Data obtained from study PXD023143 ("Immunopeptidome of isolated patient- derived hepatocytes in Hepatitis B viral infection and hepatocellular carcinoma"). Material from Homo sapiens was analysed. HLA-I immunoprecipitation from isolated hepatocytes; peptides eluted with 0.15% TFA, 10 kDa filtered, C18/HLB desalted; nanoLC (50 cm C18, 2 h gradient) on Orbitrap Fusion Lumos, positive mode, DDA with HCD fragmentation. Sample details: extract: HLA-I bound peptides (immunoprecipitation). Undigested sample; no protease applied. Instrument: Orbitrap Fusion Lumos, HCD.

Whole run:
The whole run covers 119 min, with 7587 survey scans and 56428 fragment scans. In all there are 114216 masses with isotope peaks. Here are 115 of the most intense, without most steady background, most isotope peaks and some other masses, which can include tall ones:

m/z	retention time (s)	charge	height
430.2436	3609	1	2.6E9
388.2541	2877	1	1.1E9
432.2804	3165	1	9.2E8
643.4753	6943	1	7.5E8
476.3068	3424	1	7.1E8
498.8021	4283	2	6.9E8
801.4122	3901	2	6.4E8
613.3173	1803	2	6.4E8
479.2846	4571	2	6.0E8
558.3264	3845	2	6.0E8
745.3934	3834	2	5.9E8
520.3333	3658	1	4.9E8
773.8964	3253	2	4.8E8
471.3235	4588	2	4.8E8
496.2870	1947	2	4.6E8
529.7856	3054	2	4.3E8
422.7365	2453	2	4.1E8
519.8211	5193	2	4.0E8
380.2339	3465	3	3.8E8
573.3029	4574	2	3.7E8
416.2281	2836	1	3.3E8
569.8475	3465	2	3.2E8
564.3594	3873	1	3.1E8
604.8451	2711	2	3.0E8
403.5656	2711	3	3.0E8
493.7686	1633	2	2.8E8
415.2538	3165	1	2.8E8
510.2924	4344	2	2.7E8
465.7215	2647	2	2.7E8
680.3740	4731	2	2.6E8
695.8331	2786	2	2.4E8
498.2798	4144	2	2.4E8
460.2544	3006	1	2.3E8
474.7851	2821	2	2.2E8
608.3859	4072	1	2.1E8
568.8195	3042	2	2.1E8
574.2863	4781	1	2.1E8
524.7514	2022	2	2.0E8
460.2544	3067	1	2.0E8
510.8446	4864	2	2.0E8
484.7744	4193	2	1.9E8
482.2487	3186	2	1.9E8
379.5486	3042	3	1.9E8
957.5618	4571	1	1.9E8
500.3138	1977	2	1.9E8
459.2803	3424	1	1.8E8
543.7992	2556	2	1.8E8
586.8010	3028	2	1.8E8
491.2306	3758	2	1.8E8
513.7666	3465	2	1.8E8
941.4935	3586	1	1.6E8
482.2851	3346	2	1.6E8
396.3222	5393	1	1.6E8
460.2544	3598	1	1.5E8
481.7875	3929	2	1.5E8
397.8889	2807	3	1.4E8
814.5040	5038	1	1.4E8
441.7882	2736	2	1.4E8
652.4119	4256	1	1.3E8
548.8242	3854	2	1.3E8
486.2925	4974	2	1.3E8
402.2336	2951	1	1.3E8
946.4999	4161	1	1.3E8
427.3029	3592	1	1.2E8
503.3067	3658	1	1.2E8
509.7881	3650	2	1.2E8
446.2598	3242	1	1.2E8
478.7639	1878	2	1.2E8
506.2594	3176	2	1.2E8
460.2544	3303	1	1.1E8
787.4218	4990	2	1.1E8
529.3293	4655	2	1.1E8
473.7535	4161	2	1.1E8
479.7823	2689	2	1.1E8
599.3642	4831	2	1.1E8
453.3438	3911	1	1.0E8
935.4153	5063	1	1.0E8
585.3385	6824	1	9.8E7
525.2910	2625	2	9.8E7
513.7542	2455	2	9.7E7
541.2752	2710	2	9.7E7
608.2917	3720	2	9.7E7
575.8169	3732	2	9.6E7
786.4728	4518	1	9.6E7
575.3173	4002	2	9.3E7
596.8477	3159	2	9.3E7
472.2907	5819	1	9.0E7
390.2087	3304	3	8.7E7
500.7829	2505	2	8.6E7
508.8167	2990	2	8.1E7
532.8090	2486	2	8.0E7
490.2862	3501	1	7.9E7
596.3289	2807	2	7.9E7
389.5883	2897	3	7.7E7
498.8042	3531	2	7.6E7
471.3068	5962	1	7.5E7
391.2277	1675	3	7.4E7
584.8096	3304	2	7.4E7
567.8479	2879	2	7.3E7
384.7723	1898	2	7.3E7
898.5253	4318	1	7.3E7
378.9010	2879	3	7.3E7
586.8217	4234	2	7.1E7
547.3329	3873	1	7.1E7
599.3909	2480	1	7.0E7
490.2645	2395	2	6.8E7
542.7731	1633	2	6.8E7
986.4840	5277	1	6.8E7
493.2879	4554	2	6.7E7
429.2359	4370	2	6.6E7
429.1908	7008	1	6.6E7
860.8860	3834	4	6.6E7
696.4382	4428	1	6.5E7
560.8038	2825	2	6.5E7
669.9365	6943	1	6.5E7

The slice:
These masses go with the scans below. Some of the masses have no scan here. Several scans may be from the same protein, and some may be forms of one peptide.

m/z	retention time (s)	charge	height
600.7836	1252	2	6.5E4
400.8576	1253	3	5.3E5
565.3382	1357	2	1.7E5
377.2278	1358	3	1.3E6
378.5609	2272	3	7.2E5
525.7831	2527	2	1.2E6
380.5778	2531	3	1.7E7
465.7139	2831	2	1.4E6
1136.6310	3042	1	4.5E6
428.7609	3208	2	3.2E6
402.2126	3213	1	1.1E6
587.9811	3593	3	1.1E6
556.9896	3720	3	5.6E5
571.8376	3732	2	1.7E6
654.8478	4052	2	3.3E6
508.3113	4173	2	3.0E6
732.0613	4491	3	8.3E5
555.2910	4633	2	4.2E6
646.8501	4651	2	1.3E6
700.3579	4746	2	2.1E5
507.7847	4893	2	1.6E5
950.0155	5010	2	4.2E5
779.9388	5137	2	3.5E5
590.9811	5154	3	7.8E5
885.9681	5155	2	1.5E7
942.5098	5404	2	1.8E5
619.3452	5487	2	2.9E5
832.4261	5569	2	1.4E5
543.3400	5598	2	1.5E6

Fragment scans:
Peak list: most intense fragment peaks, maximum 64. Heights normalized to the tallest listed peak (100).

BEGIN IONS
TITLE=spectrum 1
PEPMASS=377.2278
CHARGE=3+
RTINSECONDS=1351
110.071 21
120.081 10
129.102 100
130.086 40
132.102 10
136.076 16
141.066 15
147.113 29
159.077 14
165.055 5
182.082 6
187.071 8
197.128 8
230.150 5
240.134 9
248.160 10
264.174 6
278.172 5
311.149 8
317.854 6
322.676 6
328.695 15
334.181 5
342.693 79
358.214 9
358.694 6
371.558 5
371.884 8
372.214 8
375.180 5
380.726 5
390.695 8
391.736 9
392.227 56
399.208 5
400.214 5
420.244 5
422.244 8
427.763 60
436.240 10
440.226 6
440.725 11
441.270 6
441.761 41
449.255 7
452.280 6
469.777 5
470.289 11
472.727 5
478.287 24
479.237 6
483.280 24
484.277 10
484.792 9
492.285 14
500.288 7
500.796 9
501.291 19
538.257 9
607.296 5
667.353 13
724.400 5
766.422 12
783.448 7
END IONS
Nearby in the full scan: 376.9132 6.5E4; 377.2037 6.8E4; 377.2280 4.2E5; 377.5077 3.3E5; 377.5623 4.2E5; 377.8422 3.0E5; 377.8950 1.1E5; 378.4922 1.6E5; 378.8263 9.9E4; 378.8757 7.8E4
Peak assignments: 147.113: y1 +K | 248.160: y2 +T | 278.172: b4^2 | 342.693: b5^2 +E | 783.448: b6 +V | 392.227: b6^2 | 441.761: b7^2 +V | 492.285: b8^2 +T | 129.102: y1-18 | 130.086: y1-17 | 230.150: y2-18 | 667.353: b5-17 | 334.181: b5-17^2 | 766.422: b6-17 | 483.280: b8-18^2
First choice: RLREEVVTK [99%]
From: Ras GTPase-activating-like protein IQGAP2 (IQGAP2, Q13576)

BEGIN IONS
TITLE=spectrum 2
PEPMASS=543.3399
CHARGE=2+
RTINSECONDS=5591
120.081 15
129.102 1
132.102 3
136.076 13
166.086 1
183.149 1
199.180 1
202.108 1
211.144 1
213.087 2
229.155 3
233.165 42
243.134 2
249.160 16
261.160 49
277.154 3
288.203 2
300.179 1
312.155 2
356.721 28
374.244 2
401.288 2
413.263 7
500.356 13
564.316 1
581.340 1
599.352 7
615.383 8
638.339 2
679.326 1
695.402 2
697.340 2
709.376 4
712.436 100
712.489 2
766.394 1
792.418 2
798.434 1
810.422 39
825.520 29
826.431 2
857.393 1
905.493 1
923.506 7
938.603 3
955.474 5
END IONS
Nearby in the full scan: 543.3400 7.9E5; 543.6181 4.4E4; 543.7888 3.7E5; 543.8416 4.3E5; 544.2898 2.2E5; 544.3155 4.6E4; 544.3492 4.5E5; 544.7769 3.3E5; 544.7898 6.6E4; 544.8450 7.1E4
Peak assignments: 132.102: y1 +I | 288.203: y2 +R | 401.288: y3 +I | 500.356: y4 +V | 615.383: y5 +D | 712.436: y6 +P | 356.721: y6^2 | 825.520: y7 +L | 413.263: y7^2 | 938.603: y8 +L | 261.160: b2 +FL | 374.244: b3 +L | 695.402: y6-17 | 233.165: a2 | 183.149: internal LP-28 | 211.144: internal LP | 213.087: internal PD | 312.155: internal PDV | 581.340: internal PDVIR | 120.081: Imm-F
First choice: FLLPDVIRI [99%]
From: TBC1 domain family member 13 (TBC1D13, Q9NVG8)

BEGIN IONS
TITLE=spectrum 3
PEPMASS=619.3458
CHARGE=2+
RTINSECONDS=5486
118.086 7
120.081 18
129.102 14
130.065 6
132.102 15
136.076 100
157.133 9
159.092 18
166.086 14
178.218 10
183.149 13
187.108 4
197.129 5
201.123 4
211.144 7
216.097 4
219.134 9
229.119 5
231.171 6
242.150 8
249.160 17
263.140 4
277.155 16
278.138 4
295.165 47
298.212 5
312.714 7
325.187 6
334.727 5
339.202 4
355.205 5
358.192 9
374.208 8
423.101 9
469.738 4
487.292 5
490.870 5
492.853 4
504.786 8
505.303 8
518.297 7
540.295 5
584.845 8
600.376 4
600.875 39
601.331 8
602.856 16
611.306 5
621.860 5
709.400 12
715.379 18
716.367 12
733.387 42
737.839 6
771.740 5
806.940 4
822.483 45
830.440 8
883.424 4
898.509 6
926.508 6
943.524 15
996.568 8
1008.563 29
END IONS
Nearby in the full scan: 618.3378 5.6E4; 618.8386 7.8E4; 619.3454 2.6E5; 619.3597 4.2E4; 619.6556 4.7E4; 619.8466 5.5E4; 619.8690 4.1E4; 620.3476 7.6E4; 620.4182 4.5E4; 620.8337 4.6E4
Peak assignments: 132.102: y1 +L | 295.165: y2 +Y | 505.303: y4 +PL | 277.155: b2 +YL | 518.297: b4 +LQ | 733.387: b6 +TN | 830.440: b7 +P | 943.524: b8 +L | 487.292: y4-18 | 601.331: b5-18 | 715.379: b6-18 | 716.367: b6-17 | 249.160: a2 | 183.149: internal PL-28 | 211.144: internal PL | 216.097: internal TN | 242.150: internal LQ | 325.187: internal NPL | 374.208: internal PLY | 136.076: Imm-Y
First choice: YLLQTNPLYL [99%]
From: Ras GTPase-activating-like protein IQGAP2 (IQGAP2, Q13576)

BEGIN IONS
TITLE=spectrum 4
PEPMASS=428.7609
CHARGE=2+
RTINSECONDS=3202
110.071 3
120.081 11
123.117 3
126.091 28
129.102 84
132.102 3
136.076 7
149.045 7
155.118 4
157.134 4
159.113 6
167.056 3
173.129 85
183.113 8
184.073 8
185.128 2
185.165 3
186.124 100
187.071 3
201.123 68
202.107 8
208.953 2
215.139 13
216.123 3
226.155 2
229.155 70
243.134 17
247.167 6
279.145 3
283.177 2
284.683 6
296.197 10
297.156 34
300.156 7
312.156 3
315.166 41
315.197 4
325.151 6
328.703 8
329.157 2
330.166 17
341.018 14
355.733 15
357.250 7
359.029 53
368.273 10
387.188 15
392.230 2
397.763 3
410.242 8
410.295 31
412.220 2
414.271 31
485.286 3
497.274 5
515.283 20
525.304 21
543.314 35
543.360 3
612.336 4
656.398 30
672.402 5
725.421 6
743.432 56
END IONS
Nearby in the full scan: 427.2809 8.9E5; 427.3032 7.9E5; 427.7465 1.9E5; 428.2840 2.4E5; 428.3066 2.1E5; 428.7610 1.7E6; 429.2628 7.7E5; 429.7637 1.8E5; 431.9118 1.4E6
Peak assignments: 132.102: y1 +L | 229.155: y2 +P | 357.250: y3 +K | 414.271: y4 +G | 543.314: y5 +E | 656.398: y6 +L | 328.703: y6^2 | 743.432: y7 +S | 201.123: b2 +IS | 725.421: b7 | 525.304: y5-18 | 183.113: b2-18 | 296.197: b3-18 | 173.129: a2 | 186.124: internal GK | 187.071: internal EG | 215.139: internal LE-28 | 226.155: internal KP | 243.134: internal LE | 283.177: internal GKP | 297.156: internal EGK-18 | 300.156: internal LEG | 312.156: internal SLE-18 | 315.166: internal EGK | 330.166: internal SLE | 387.188: internal SLEG | 412.220: internal EGKP
First choice: ISLEGKPL [90%]; alternatively LSLEGKPL [10%]
From: Cofilin-1 (CFL1, P23528) (or a close relative)

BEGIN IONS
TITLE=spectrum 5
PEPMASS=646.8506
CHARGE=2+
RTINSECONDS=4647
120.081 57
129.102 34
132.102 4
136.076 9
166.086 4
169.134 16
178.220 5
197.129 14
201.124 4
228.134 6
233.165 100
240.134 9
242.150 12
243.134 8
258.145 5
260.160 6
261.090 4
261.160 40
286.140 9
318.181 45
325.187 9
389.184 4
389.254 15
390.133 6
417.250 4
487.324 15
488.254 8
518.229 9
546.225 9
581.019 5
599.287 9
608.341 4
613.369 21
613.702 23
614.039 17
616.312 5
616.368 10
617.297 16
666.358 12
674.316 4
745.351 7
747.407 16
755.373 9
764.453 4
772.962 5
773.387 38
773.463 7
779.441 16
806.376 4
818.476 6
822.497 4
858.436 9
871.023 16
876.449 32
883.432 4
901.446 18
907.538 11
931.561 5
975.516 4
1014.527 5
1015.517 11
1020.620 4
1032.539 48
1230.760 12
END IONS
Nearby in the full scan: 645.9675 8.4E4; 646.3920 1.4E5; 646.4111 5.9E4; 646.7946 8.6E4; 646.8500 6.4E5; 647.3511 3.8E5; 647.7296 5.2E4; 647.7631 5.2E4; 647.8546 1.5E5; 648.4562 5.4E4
Peak assignments: 132.102: y1 +L | 260.160: y2 +Q | 487.324: y4 +KV | 616.368: y5 +E | 747.407: y6 +M | 876.449: y7 +E | 975.516: y8 +V | 1032.539: y9 +G | 261.160: b2 +FL | 318.181: b3 +G | 417.250: b4 +V | 806.376: b7 +EME | 242.150: y2-18 | 243.134: y2-17 | 858.436: y7-18 | 1014.527: y9-18 | 233.165: a2 | 389.254: a4 | 228.134: internal VQ | 240.134: internal EK-18 | 258.145: internal EK | 261.090: internal EM | 286.140: internal GVE | 389.184: internal MEK | 390.133: internal EME | 488.254: internal MEKV | 518.229: internal EMEK | 120.081: Imm-F
First choice: FLGVEMEKVQL [99%]
From: Ras GTPase-activating-like protein IQGAP2 (IQGAP2, Q13576)
Apparently also in the isolation window: VPPVQVSPLIKLGRYSAL (3+, m/z 646.39): 197.129: b2 | 666.358: y6 | 779.441: y7 | 907.538: y8 | 1020.620: y9 | 1230.760: y11

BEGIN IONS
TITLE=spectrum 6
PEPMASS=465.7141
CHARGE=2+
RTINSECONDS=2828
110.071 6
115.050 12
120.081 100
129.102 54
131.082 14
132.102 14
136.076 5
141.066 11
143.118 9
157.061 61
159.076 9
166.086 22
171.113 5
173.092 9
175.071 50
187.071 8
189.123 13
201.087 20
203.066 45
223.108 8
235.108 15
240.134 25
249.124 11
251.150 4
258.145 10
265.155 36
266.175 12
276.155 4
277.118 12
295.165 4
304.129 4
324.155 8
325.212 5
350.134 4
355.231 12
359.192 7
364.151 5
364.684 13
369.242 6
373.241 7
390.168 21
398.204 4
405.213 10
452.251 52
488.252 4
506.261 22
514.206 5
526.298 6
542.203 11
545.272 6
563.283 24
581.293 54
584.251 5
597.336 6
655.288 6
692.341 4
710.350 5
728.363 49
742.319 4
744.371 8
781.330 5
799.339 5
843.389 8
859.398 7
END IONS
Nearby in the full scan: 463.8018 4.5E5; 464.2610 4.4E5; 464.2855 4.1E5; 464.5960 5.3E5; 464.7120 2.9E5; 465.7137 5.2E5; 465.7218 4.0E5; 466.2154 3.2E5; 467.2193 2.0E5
Peak assignments: 166.086: y1 +F | 223.108: y2 +G | 324.155: y3 +T | 452.251: y4 +K | 581.293: y5 +E | 728.363: y6 +F | 364.684: y6^2 | 843.389: y7 +D | 203.066: b2 +SD | 350.134: b3 +F | 563.283: y5-18 | 710.350: y6-18 | 175.071: a2 | 131.082: internal TG-28 | 141.066: internal TG-18 | 159.076: internal TG | 240.134: internal EK-18 | 249.124: internal FE-28 | 258.145: internal EK | 277.118: internal FE | 359.192: internal EKT | 405.213: internal FEK | 506.261: internal FEKT | 120.081: Imm-F
First choice: SDFEKTGF [99%]
From: Dynein axonemal assembly factor 9 (DNAAF9, Q5TEA3)
Apparently also in the isolation window: ADM[Oxidation]AHISGL (2+, m/z 465.72): 132.102: y1 | 187.071: b2 | 189.123: y2 | 276.155: y3 | 526.298: y5 | 542.203: b5 | 597.336: y6 | 655.288: b6 | 742.319: b7 | 744.371: y7 | 799.339: b8 | 859.398: y8

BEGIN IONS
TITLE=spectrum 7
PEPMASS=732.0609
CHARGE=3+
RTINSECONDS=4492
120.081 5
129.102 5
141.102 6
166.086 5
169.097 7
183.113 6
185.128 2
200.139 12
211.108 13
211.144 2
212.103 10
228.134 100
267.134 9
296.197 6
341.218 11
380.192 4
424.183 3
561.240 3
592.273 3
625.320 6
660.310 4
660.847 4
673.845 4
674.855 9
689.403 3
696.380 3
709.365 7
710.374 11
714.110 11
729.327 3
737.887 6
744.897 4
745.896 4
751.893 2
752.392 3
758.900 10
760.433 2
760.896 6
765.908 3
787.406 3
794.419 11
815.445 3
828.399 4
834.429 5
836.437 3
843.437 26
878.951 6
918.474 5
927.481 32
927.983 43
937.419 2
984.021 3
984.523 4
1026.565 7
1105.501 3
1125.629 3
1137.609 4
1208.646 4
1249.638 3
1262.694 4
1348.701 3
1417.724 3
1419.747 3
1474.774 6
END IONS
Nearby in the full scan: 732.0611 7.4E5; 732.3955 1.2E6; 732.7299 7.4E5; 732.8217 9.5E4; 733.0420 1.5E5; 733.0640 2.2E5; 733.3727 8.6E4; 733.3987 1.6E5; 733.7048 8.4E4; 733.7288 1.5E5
Peak assignments: 166.086: y1 +F | 267.134: y2 +T | 1026.565: y10 | 1125.629: y11 +V | 1262.694: y12 +H | 1474.774: y14 +PD | 737.887: y14^2 | 843.437: y16^2 +PN | 878.951: y17^2 +A | 927.481: y18^2 +P | 984.021: y19^2 +L | 228.134: b2 +IN | 341.218: b3 +L | 787.406: b15^2 | 834.429: y16-18^2 | 918.474: y18-18^2 | 211.108: b2-17 | 200.139: a2 | 141.102: internal PA-28 | 169.097: internal PA | 185.128: internal LA | 211.144: internal LP | 212.103: internal PN | 380.192: internal PAPN | 424.183: internal PNPD | 561.240: internal PNPDH | 592.273: internal PAPNPD | 660.310: internal PNPDHV | 120.081: Imm-F | 927.983: y18^2 M+1 | 984.523: y19^2 M+1
First choice: INLPAPNPDHVGGYKLAVATF [99%]
From: Electrogenic aspartate/glutamate antiporter SLC25A13, mitochondrial (SLC25A13, Q9UJS0)

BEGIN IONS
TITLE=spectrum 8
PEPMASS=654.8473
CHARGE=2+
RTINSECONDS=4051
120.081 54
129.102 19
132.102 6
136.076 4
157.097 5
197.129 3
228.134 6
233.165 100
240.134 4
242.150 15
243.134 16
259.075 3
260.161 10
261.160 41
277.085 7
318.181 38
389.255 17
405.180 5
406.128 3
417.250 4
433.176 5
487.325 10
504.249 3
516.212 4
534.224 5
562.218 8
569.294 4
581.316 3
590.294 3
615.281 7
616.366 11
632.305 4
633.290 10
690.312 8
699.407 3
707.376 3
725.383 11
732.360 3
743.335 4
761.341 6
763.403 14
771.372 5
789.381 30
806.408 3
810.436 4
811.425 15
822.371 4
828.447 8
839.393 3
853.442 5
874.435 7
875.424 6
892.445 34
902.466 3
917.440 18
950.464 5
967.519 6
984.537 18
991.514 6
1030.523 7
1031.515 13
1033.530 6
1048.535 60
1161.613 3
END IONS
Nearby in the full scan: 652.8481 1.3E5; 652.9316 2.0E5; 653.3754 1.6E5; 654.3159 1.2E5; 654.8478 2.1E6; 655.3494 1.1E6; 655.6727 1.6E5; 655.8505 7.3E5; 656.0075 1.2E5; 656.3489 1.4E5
Relative to scan 5, this peptide measures about 15.99 Da heavier. The peaks in common include scan 5's b2, b3, b4, y1, y2, y4 and y5. Moved by the same mass: scan 5's b7 to 822.371, y6 to 763.403, y7 to 892.445, y8 to 991.514, y9 to 1048.535.
Peak assignments: 132.102: y1 +L | 260.161: y2 +Q | 487.325: y4 +KV | 616.366: y5 +E | 763.403: y6 +M[Oxidation] | 892.445: y7 +E | 991.514: y8 +V | 1048.535: y9 +G | 1161.613: y10 +L | 581.316: y10^2 | 261.160: b2 +FL | 318.181: b3 +G | 417.250: b4 +V | 822.371: b7 +EM[Oxidation]E | 950.464: b8 +K | 242.150: y2-18 | 243.134: y2-17 | 699.407: y6-64 | 828.447: y7-64 | 874.435: y7-18 | 875.424: y7-17 | 984.537: y9-64 | 1030.523: y9-18 | 1031.515: b9-18 | 233.165: a2 | 389.255: a4 | 129.102: internal GV-28 | 157.097: internal GV | 228.134: internal VQ | 259.075: internal EM[Oxidation]-18 | 277.085: internal EM[Oxidation] | 405.180: internal M[Oxidation]EK | 406.128: internal EM[Oxidation]E | 433.176: internal GVEM[Oxidation] | 504.249: internal M[Oxidation]EKV | 534.224: internal EM[Oxidation]EK | 120.081: Imm-F
First choice: FLGVEM[Oxidation]EKVQL [99%]
From: Ras GTPase-activating-like protein IQGAP2 (IQGAP2, Q13576)

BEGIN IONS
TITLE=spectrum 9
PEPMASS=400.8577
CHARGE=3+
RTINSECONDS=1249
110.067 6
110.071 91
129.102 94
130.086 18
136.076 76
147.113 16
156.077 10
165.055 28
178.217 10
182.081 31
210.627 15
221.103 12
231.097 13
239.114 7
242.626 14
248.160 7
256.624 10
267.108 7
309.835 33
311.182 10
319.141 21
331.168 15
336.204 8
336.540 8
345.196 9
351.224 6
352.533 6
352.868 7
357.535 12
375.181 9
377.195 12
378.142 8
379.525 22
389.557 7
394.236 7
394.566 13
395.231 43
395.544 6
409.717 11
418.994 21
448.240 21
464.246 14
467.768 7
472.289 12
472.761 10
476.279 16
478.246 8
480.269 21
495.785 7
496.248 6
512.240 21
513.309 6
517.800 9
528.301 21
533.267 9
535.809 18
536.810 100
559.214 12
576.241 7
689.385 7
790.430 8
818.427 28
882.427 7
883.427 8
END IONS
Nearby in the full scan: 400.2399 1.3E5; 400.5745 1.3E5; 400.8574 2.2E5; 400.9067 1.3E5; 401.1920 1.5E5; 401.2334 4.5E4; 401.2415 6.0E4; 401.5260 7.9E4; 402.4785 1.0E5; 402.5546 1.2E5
Peak assignments: 182.081: y1 +Y | 319.141: y2 +H | 576.241: y4 +QE | 375.181: b3 +AM[Oxidation]R | 512.240: b4 +H | 256.624: b4^2 | 377.195: b6^2 +IQ | 882.427: b7 +E | 559.214: y4-17 | 311.182: b3-64 | 448.240: b4-64 | 689.385: b6-64 | 818.427: b7-64 | 379.525: parent-64^3 | 110.071: Imm-H | 136.076: Imm-Y | 883.427: b7 M+1
First choice: AM[Oxidation]RHIQEHY [99%]
From: Galactokinase (GALK1, P51570)

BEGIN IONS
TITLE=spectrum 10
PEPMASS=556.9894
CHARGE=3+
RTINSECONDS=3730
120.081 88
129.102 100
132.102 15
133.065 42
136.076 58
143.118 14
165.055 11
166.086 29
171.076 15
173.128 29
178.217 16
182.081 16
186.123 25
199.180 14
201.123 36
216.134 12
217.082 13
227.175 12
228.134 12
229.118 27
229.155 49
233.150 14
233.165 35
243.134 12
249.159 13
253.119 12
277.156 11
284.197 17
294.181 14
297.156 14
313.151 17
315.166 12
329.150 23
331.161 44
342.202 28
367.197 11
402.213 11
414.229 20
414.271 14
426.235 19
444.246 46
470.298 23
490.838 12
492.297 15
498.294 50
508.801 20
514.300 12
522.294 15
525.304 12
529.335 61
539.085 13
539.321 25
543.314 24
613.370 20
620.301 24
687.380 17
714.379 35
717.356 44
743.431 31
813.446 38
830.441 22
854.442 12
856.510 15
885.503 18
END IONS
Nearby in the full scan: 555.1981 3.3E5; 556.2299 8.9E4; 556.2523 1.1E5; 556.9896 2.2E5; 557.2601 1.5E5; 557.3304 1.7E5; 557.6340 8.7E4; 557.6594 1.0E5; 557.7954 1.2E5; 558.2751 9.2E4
Against scan 4, the neutral mass is about 812.44 Da heavier. Recurring here: scan 4's y1, y2, y4, y5 and y7.
Peak assignments: 132.102: y1 +L | 229.155: y2 +P | 414.271: y4 +GK | 543.314: y5 +E | 743.431: y7 +SL | 856.510: y8 +I | 714.379: b8 | 813.446: b9 +V | 525.304: y5-18
First choice: AEKLGGSAVISLEGKPL [90%]
From: Cofilin-1 (CFL1, P23528)

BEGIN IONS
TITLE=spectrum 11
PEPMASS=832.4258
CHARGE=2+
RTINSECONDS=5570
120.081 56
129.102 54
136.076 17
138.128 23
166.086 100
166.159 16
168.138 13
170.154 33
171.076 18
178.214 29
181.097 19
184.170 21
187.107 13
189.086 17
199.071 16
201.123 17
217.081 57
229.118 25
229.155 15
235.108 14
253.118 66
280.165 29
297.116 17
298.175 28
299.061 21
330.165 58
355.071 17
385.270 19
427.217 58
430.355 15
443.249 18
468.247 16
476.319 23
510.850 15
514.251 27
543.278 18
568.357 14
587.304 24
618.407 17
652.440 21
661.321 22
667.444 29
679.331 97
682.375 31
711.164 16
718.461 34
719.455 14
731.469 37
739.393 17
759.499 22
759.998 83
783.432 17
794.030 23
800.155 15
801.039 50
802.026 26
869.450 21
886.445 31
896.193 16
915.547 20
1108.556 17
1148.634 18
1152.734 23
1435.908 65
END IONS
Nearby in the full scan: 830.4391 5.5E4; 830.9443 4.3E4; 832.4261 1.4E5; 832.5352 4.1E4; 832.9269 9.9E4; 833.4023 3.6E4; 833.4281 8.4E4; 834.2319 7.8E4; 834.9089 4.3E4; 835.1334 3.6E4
Peak assignments: 166.086: y1 +F | 253.118: y2 +S | 679.331: y6 | 217.081: b2 +SE | 330.165: b3 +L | 443.249: b4 +L | 587.304: b6 +GS | 886.445: b9 +LGE | 235.108: y2-18 | 661.321: y6-18 | 199.071: b2-18 | 682.375: b7-18 | 739.393: b8-18 | 189.086: a2 | 280.165: internal VPT-18 | 298.175: internal VPT | 427.217: internal EVPT | 514.251: internal PTVES | 120.081: Imm-F
First choice: SELLGSLGEVPTVESF [99%]
From: Ras GTPase-activating-like protein IQGAP2 (IQGAP2, Q13576)

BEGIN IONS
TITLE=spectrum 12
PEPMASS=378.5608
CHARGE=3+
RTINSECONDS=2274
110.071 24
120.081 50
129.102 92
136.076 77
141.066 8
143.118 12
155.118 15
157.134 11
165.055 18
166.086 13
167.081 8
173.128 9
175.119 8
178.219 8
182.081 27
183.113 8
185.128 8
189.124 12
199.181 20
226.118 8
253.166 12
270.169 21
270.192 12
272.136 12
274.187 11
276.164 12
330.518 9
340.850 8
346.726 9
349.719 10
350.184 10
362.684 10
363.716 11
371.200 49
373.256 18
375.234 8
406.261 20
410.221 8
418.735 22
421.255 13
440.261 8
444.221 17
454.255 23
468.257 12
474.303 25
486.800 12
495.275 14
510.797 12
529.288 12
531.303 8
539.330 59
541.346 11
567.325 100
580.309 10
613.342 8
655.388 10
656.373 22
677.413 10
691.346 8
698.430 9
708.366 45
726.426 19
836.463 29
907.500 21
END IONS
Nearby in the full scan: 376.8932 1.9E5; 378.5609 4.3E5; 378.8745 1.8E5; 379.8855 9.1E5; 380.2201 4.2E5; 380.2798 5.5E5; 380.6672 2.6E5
Peak assignments: 182.081: y1 +Y | 580.309: y4 +REL | 708.366: y5 +Q | 836.463: y6 +K | 418.735: y6^2 | 907.500: y7 +A | 454.255: y7^2 | 510.797: y8^2 +L | 691.346: y5-17 | 410.221: y6-17^2 | 199.181: a2 | 136.076: Imm-Y
First choice: ILAKQRELY [99%]
From: TBC1 domain family member 13 (TBC1D13, Q9NVG8)

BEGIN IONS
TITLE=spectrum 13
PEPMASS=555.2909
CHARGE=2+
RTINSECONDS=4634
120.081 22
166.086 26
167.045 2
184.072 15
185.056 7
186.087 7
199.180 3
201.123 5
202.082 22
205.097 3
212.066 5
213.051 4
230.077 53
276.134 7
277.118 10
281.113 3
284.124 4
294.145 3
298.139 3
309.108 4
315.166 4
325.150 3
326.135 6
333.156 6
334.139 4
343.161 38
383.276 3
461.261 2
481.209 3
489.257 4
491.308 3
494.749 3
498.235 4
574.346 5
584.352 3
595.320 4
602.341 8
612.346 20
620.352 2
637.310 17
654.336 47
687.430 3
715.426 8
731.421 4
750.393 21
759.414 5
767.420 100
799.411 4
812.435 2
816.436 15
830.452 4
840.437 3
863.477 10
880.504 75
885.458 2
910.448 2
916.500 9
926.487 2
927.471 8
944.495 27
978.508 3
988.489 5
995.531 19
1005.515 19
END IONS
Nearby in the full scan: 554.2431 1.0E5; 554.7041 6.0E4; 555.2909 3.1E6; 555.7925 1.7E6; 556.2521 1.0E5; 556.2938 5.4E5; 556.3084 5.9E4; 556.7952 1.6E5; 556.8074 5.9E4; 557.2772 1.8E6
Peak assignments: 166.086: y1 +F | 294.145: y2 +Q | 498.235: y4 +FG | 654.336: y5 +R | 767.420: y6 +L | 880.504: y7 +L | 995.531: y8 +D | 230.077: b2 +ND | 343.161: b3 +L | 612.346: b5 +LR | 759.414: b6 +F | 816.436: b7 +G | 944.495: b8 +Q | 276.134: y2-18 | 277.118: y2-17 | 333.156: y3-18 | 334.139: y3-17 | 481.209: y4-17 | 637.310: y5-17 | 750.393: y6-17 | 863.477: y7-17 | 978.508: y8-17 | 212.066: b2-18 | 213.051: b2-17 | 325.150: b3-18 | 326.135: b3-17 | 595.320: b5-17 | 799.411: b7-17 | 926.487: b8-18 | 927.471: b8-17 | 202.082: a2 | 315.166: a3 | 584.352: a5 | 731.421: a6 | 916.500: a8 | 186.087: internal GQ | 205.097: internal FG | 383.276: internal LLR | 489.257: internal RFGQ | 120.081: Imm-F
First choice: NDLLRFGQF [99%]
From: WD repeat and FYVE domain-containing protein 3 (WDFY3, Q8IZQ1)

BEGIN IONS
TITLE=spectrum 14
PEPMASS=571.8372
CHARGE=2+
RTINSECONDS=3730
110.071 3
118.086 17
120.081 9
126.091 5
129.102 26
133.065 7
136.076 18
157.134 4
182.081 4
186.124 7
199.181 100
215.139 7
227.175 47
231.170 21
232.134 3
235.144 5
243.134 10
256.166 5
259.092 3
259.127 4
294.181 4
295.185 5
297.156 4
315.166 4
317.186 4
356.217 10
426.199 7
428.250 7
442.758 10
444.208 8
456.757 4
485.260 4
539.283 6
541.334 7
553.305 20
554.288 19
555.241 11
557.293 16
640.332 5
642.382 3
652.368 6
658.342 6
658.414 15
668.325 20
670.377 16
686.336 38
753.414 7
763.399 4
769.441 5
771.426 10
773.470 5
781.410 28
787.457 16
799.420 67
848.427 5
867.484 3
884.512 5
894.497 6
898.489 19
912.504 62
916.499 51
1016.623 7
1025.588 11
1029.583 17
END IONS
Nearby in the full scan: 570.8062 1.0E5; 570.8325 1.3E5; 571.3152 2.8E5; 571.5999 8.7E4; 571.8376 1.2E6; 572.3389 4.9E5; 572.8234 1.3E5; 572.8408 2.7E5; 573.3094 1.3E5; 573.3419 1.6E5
Peak assignments: 118.086: y1 +V | 231.170: y2 +L | 658.414: y6 | 787.457: y7 +E | 916.499: y8 +E | 1029.583: y9 +L | 227.175: b2 +IL | 356.217: b3 +E | 485.260: b4 +E | 670.377: b6 +GK | 799.420: b7 +E | 912.504: b8 +I | 456.757: b8^2 | 1025.588: b9 +L | 769.441: y7-18 | 898.489: y8-18 | 652.368: b6-18 | 781.410: b7-18 | 894.497: b8-18 | 199.181: a2 | 642.382: a6 | 771.426: a7 | 884.512: a8 | 186.124: internal GK | 215.139: internal LE-28 | 243.134: internal LE | 259.092: internal EE | 297.156: internal EGK-18 | 315.166: internal EGK | 428.250: internal GKEI | 444.208: internal EEGK
First choice: ILEEGKEILV [99%]
From: Cofilin-1 (CFL1, P23528)

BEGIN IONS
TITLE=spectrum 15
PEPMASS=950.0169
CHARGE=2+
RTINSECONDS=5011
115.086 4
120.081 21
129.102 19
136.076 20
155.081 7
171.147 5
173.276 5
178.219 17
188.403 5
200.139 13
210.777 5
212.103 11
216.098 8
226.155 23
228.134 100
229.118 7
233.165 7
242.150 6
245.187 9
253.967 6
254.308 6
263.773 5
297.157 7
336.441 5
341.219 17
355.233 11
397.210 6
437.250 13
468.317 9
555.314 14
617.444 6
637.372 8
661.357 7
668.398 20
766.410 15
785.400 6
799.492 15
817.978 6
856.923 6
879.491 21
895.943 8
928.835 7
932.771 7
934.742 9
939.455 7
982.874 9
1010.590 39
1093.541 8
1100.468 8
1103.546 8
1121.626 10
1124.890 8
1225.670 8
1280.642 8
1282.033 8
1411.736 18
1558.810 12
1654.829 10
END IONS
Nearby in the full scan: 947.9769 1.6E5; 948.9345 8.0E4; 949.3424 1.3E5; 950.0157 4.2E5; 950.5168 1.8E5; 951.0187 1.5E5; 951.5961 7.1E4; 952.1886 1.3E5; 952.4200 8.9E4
Peak assignments: 245.187: y2 +LL | 799.492: y7 | 1010.590: y9 +PN | 1225.670: y11 +SQ | 1411.736: y13 +GE | 1558.810: y14 +F | 228.134: b2 +LN | 341.219: b3 +I | 1654.829: b15 | 1121.626: y10-17 | 200.139: a2 | 437.250: internal PNPK | 555.314: internal PKTVE | 668.398: internal PKTVEL | 120.081: Imm-F
First choice: LNIFGESQPNPKTVELL [90%]
From: Electrogenic aspartate/glutamate antiporter SLC25A13, mitochondrial (SLC25A13, Q9UJS0)

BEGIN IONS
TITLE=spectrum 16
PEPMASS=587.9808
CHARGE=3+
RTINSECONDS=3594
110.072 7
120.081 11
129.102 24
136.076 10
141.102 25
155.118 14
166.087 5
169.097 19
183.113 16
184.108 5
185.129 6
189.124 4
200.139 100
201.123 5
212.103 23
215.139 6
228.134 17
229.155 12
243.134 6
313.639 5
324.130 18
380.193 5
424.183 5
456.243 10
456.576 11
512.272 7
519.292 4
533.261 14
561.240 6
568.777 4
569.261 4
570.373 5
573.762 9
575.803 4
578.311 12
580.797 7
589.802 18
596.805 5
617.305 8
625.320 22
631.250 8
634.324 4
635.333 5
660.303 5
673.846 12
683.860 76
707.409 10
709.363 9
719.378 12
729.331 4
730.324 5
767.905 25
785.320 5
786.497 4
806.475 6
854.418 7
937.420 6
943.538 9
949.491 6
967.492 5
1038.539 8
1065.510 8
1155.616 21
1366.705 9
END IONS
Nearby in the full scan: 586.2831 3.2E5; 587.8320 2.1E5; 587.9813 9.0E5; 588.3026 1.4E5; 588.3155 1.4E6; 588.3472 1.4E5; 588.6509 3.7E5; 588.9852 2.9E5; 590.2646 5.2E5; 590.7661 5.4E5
Peak assignments: 189.124: y2 +AV | 707.409: y7 | 806.475: y8 +V | 943.538: y9 +H | 1155.616: y11 +PD | 578.311: y11^2 | 635.333: y12^2 +N | 1366.705: y13 +P | 683.860: y13^2 | 719.378: y14^2 +A | 767.905: y15^2 +P | 512.272: y15^3 | 228.134: b2 +NL | 200.139: a2 | 141.102: internal PA-28 | 169.097: internal PA | 184.108: internal PN-28 | 185.129: internal LA | 212.103: internal PN | 380.193: internal PAPN | 424.183: internal PNPD | 561.240: internal PNPDH | 110.072: Imm-H | 136.076: Imm-Y
First choice: NLPAPNPDHVGGYKLAV [99%]
From: Electrogenic aspartate/glutamate antiporter SLC25A13, mitochondrial (SLC25A13, Q9UJS0)

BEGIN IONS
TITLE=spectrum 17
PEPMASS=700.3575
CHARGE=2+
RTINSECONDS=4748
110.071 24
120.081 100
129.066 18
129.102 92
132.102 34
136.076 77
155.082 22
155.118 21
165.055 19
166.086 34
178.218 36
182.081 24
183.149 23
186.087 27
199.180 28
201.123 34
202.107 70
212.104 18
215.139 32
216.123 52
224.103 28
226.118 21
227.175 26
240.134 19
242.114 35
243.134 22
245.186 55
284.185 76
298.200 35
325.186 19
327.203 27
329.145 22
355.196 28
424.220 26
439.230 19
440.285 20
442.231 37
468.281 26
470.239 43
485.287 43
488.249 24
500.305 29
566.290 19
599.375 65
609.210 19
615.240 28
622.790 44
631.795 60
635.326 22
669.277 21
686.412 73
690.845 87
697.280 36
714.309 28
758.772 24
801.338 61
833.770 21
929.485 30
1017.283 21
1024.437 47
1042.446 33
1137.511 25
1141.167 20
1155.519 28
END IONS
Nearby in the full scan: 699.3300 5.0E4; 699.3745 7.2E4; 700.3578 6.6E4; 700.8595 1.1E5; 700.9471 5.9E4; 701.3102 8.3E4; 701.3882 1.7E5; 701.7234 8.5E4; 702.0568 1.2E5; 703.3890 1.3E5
Peak assignments: 132.102: y1 +L | 245.186: y2 +L | 599.375: y6 | 686.412: y7 +S | 186.087: b2 +AN | 615.240: b6 | 714.309: b7 +V | 801.338: b8 +S | 1042.446: b11 +PGS | 1155.519: b12 +L | 227.175: y2-18 | 697.280: b7-17 | 1024.437: b11-18 | 1137.511: b12-18 | 224.103: internal SPG-18 | 242.114: internal SPG | 329.145: internal SPGS | 355.196: internal PGSL | 468.281: internal PGSLL
First choice: ANEDGQVSPGSLLL [99%]
From: Electrogenic aspartate/glutamate antiporter SLC25A13, mitochondrial (SLC25A13, Q9UJS0)

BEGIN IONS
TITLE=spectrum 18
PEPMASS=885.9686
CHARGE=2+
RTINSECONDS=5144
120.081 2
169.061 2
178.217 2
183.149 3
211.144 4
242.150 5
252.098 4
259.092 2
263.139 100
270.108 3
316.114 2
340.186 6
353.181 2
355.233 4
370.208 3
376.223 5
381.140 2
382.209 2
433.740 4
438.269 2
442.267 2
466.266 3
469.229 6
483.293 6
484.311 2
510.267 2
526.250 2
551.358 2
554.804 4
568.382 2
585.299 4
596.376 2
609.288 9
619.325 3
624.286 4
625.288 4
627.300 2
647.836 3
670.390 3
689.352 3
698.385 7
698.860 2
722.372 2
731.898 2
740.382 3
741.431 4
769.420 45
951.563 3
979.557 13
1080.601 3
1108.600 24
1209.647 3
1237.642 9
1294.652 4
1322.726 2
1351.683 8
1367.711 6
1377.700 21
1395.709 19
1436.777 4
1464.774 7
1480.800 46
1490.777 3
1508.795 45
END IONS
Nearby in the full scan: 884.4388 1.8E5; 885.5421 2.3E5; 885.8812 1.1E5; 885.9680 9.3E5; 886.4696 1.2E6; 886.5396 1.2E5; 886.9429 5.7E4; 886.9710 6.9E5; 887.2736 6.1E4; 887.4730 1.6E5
Peak assignments: 263.139: y2 +PF | 376.223: y3 +L | 585.299: b5 | 698.385: b6 +I | 769.420: b7 +A | 433.740: b8^2 +P | 979.557: b9 +L | 1108.600: b10 +E | 554.804: b10^2 | 1237.642: b11 +E | 619.325: b11^2 | 1294.652: b12 +G | 647.836: b12^2 | 1395.709: b13 +T | 1508.795: b14 +L | 169.061: b2-18 | 1377.700: b13-18 | 689.352: b13-18^2 | 1490.777: b14-18 | 670.390: a6 | 951.563: a9 | 1080.601: a10 | 1209.647: a11 | 1367.711: a13 | 1480.800: a14 | 183.149: internal PL-28 | 211.144: internal PL | 259.092: internal EE | 316.114: internal EEG | 340.186: internal PLE | 469.229: internal PLEE | 526.250: internal PLEEG | 627.300: internal PLEEGT | 120.081: Imm-F
First choice: ADIERIAPLEEGTLPF [99%]
From: Electrogenic aspartate/glutamate antiporter SLC25A13, mitochondrial (SLC25A13, Q9UJS0)

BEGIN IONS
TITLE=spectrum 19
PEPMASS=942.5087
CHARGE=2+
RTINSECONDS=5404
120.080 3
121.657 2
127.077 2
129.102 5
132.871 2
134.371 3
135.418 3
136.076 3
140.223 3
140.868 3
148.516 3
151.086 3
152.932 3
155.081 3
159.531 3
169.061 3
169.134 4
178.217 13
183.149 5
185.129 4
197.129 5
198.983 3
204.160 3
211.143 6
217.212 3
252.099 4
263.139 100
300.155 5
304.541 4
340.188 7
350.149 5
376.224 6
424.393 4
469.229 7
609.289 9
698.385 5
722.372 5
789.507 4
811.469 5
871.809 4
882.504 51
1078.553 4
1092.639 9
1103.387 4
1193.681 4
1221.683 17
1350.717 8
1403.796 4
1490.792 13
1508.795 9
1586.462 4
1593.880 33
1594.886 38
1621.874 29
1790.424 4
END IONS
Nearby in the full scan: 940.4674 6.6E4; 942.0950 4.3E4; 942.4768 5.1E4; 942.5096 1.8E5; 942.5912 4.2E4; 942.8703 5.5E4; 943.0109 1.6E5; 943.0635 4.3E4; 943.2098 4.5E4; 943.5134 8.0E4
Against scan 18, the neutral mass is about 113.08 Da heavier. Shared peaks include scan 18's y2 and y3. Moved by the same mass: that scan's b5 to 698.385 (b6 here), b6 to 811.469 (b7 here), b7 to 882.504 (b8 here), b9 to 1092.639 (b10 here), b10 to 1221.683 (b11 here).
Peak assignments: 263.139: y2 +PF | 376.224: y3 +L | 185.129: b2 +LA | 300.155: b3 +D | 698.385: b6 +IER | 811.469: b7 +I | 882.504: b8 +A | 1092.639: b10 +PL | 1221.683: b11 +E | 1350.717: b12 +E | 1508.795: b14 +GT | 1621.874: b15 +L | 1490.792: b14-18 | 1193.681: a11 | 1593.880: a15 | 183.149: internal PL-28 | 211.143: internal PL | 340.188: internal PLE | 469.229: internal PLEE | 120.080: Imm-F | 1594.886: a15 M+1
First choice: LADIERIAPLEEGTLPF [99%]
From: Electrogenic aspartate/glutamate antiporter SLC25A13, mitochondrial (SLC25A13, Q9UJS0)

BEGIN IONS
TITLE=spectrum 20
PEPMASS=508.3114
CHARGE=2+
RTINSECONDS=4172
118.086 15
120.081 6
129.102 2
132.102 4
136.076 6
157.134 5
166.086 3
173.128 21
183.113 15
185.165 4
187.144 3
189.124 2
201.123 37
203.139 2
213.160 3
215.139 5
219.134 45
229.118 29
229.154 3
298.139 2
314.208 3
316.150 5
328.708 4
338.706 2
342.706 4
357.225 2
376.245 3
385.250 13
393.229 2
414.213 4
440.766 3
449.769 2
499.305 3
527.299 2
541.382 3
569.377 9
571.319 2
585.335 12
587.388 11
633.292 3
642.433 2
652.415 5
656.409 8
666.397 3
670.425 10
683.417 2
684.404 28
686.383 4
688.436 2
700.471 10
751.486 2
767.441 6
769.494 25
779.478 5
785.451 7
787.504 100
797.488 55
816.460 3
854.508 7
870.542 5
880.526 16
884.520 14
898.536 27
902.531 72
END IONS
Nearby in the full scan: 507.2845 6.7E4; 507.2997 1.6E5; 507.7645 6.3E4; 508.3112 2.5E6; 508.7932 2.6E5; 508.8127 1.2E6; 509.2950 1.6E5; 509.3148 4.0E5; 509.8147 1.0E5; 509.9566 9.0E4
Peak assignments: 118.086: y1 +V | 219.134: y2 +T | 587.388: y5 +RVL | 700.471: y6 +L | 787.504: y7 +S | 902.531: y8 +D | 229.118: b2 +LD | 316.150: b3 +S | 585.335: b5 +LR | 684.404: b6 +V | 342.706: b6^2 | 797.488: b7 +L | 898.536: b8 +T | 449.769: b8^2 | 314.208: y3-18 | 569.377: y5-18 | 769.494: y7-18 | 385.250: y7-18^2 | 884.520: y8-18 | 298.139: b3-18 | 666.397: b6-18 | 779.478: b7-18 | 880.526: b8-18 | 440.766: b8-18^2 | 201.123: a2 | 656.409: a6 | 870.542: a8 | 499.305: parent-18^2 | 185.165: internal VL-28 | 187.144: internal LT-28 | 213.160: internal VL | 215.139: internal LT | 357.225: internal SLR
First choice: LDSLRVLTV [99%]
From: WD repeat and FYVE domain-containing protein 3 (WDFY3, Q8IZQ1)

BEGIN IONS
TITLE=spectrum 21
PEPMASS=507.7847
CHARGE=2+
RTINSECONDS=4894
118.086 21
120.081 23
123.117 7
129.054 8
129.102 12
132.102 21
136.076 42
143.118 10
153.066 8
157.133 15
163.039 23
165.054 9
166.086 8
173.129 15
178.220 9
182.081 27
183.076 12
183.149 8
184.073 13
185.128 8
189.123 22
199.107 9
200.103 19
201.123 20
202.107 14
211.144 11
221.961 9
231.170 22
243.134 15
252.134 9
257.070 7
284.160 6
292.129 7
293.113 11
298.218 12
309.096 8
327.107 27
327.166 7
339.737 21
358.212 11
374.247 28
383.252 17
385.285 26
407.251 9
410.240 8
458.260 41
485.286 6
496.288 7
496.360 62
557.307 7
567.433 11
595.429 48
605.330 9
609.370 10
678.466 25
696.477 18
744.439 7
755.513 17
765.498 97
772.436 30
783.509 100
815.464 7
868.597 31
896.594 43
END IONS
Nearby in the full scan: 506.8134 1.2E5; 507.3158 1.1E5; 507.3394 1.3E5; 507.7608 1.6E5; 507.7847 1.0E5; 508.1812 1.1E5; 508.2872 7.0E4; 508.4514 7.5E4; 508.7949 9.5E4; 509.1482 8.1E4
Peak assignments: 132.102: y1 +L | 189.123: y2 +G | 458.260: y5 +PTA | 605.330: y6 +F | 815.464: y8 +PL | 200.103: b2 +AQ | 410.240: b4 +PL | 557.307: b5 +F | 183.076: b2-17 | 120.081: Imm-F
First choice: AQPLFPTAGL [90%]
From: Signal-transducing adaptor protein 2 (STAP2, Q9UGK3)
Apparently also in the isolation window: RLLLVTSLV (2+, m/z 507.34): 118.086: y1 | 231.170: y2 | 496.360: b4 | 595.429: b5 | 696.477: b6 | 783.509: b7 | 896.594: b8

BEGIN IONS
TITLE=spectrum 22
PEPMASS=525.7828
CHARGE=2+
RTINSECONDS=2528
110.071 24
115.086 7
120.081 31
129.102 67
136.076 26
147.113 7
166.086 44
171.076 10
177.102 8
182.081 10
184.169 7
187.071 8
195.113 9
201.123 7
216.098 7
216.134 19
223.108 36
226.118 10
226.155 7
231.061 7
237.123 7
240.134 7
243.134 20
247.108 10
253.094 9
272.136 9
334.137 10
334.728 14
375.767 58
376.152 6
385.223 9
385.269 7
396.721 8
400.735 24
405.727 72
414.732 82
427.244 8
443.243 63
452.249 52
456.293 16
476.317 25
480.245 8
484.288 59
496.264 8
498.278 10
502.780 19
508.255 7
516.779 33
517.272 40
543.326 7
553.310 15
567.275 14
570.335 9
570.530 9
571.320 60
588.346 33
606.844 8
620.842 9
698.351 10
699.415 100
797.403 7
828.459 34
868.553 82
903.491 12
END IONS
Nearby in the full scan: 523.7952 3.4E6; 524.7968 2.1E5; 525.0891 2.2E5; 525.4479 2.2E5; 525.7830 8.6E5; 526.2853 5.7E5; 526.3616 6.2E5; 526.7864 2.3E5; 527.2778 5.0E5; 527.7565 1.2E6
Peak assignments: 166.086: y1 +F | 223.108: y2 +G | 480.245: y4 +KE | 567.275: y5 +S | 272.136: b2 +RD | 385.223: b3 +L | 484.288: b4 +V | 571.320: b5 +S | 699.415: b6 +K | 828.459: b7 +E | 414.732: b7^2 | 443.243: b8^2 +G | 334.137: y3-18 | 553.310: b5-18 | 405.727: b7-18^2 | 456.293: a4 | 543.326: a5 | 516.779: parent-18^2 | 517.272: parent-17^2 | 187.071: internal EG | 216.134: internal SK | 120.081: Imm-F
First choice: RDLVSKEGF [99%]
From: Galactokinase (GALK1, P51570)

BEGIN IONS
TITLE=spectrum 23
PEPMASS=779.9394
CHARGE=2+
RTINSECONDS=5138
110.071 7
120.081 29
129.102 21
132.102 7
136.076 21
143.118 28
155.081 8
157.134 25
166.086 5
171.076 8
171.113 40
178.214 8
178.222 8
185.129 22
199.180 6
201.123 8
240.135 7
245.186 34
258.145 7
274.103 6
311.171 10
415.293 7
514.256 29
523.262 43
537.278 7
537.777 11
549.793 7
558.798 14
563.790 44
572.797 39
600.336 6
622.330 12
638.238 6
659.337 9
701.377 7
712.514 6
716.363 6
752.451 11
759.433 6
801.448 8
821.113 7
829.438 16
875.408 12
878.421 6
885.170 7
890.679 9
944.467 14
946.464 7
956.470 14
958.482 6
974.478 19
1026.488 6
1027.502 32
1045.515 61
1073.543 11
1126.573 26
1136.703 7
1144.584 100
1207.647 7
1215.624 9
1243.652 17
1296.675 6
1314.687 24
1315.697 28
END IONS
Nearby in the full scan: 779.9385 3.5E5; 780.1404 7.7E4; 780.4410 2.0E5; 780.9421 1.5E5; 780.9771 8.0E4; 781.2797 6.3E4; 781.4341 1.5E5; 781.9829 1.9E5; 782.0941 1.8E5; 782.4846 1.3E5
Peak assignments: 132.102: y1 +L | 245.186: y2 +L | 415.293: y4 +VA | 171.113: b2 +AV | 258.145: b3 +S | 659.337: b7 | 716.363: b8 +G | 829.438: b9 +L | 944.467: b10 +D | 1045.515: b11 +T | 523.262: b11^2 | 1144.584: b12 +V | 572.797: b12^2 | 1243.652: b13 +V | 622.330: b13^2 | 1314.687: b14 +A | 240.135: b3-18 | 311.171: b4-18 | 1027.502: b11-18 | 514.256: b11-18^2 | 1126.573: b12-18 | 563.790: b12-18^2 | 1296.675: b14-18 | 143.118: a2 | 801.448: a9 | 157.134: internal AL-28 | 185.129: internal AL | 201.123: internal TV | 274.103: internal SAD | 1315.697: b14 M+1
First choice: AVSADSKGLDTVVALL [99%]
From: Mitochondrial-processing peptidase subunit alpha (PMPCA, Q10713)

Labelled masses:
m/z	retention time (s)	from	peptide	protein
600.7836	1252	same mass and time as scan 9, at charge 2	AM[Oxidation]RHIQEHY	GALK1
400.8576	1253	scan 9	AM[Oxidation]RHIQEHY	GALK1
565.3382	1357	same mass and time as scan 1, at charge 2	RLREEVVTK	IQGAP2
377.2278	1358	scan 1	RLREEVVTK	IQGAP2
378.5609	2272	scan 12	ILAKQRELY	TBC1D13
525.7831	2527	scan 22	RDLVSKEGF	GALK1
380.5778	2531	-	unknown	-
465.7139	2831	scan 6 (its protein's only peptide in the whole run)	SDFEKTGF	DNAAF9 (rests on one peptide)
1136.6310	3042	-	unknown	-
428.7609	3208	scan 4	ISLEGKPL	CFL1 (or a close relative)
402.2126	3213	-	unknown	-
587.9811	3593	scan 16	NLPAPNPDHVGGYKLAV	SLC25A13
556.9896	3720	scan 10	AEKLGGSAVISLEGKPL	CFL1
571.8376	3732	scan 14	ILEEGKEILV	CFL1
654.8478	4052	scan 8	FLGVEM[Oxidation]EKVQL	IQGAP2
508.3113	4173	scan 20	LDSLRVLTV	WDFY3
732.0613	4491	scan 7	INLPAPNPDHVGGYKLAVATF	SLC25A13
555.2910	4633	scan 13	NDLLRFGQF	WDFY3
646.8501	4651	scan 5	FLGVEMEKVQL	IQGAP2
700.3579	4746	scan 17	ANEDGQVSPGSLLL	SLC25A13
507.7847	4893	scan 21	AQPLFPTAGL	STAP2
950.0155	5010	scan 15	LNIFGESQPNPKTVELL	SLC25A13
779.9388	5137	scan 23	AVSADSKGLDTVVALL	PMPCA
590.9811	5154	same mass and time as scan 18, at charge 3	ADIERIAPLEEGTLPF	SLC25A13
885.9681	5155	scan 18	ADIERIAPLEEGTLPF	SLC25A13
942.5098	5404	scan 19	LADIERIAPLEEGTLPF	SLC25A13
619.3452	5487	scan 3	YLLQTNPLYL	IQGAP2
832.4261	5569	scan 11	SELLGSLGEVPTVESF	IQGAP2
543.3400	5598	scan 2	FLLPDVIRI	TBC1D13

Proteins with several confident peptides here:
- Scans 1, 3, 5, 8 and 11: 4 peptides of Ras GTPase-activating-like protein IQGAP2 (IQGAP2, Q13576). These scans cover residues 806-814, 890-899, 1238-1253 and 1525-1535 of its 1575 residues.
- Scans 2 and 12: 2 peptides of TBC1 domain family member 13 (TBC1D13, Q9NVG8). These scans cover residues 62-70 and 329-337 of its 400 residues.
- Scans 4, 10 and 14: 3 peptides of Cofilin-1 (CFL1, P23528). These scans cover residues 48-57 and 150-166 of its 166 residues. 1 of the peptides could also come from a close relative.
- Scans 7, 15, 16, 17, 18 and 19: 6 peptides of Electrogenic aspartate/glutamate antiporter SLC25A13, mitochondrial (SLC25A13, Q9UJS0). These scans cover residues 45-61, 287-303, 512-525 and 627-647 of its 675 residues.
- Scans 9 and 22: 2 peptides of Galactokinase (GALK1, P51570). These scans cover residues 267-275 and 364-372 of its 392 residues.
- Scans 13 and 20: 2 peptides of WD repeat and FYVE domain-containing protein 3 (WDFY3, Q8IZQ1). These scans cover residues 1581-1589 and 2117-2125 of its 3526 residues.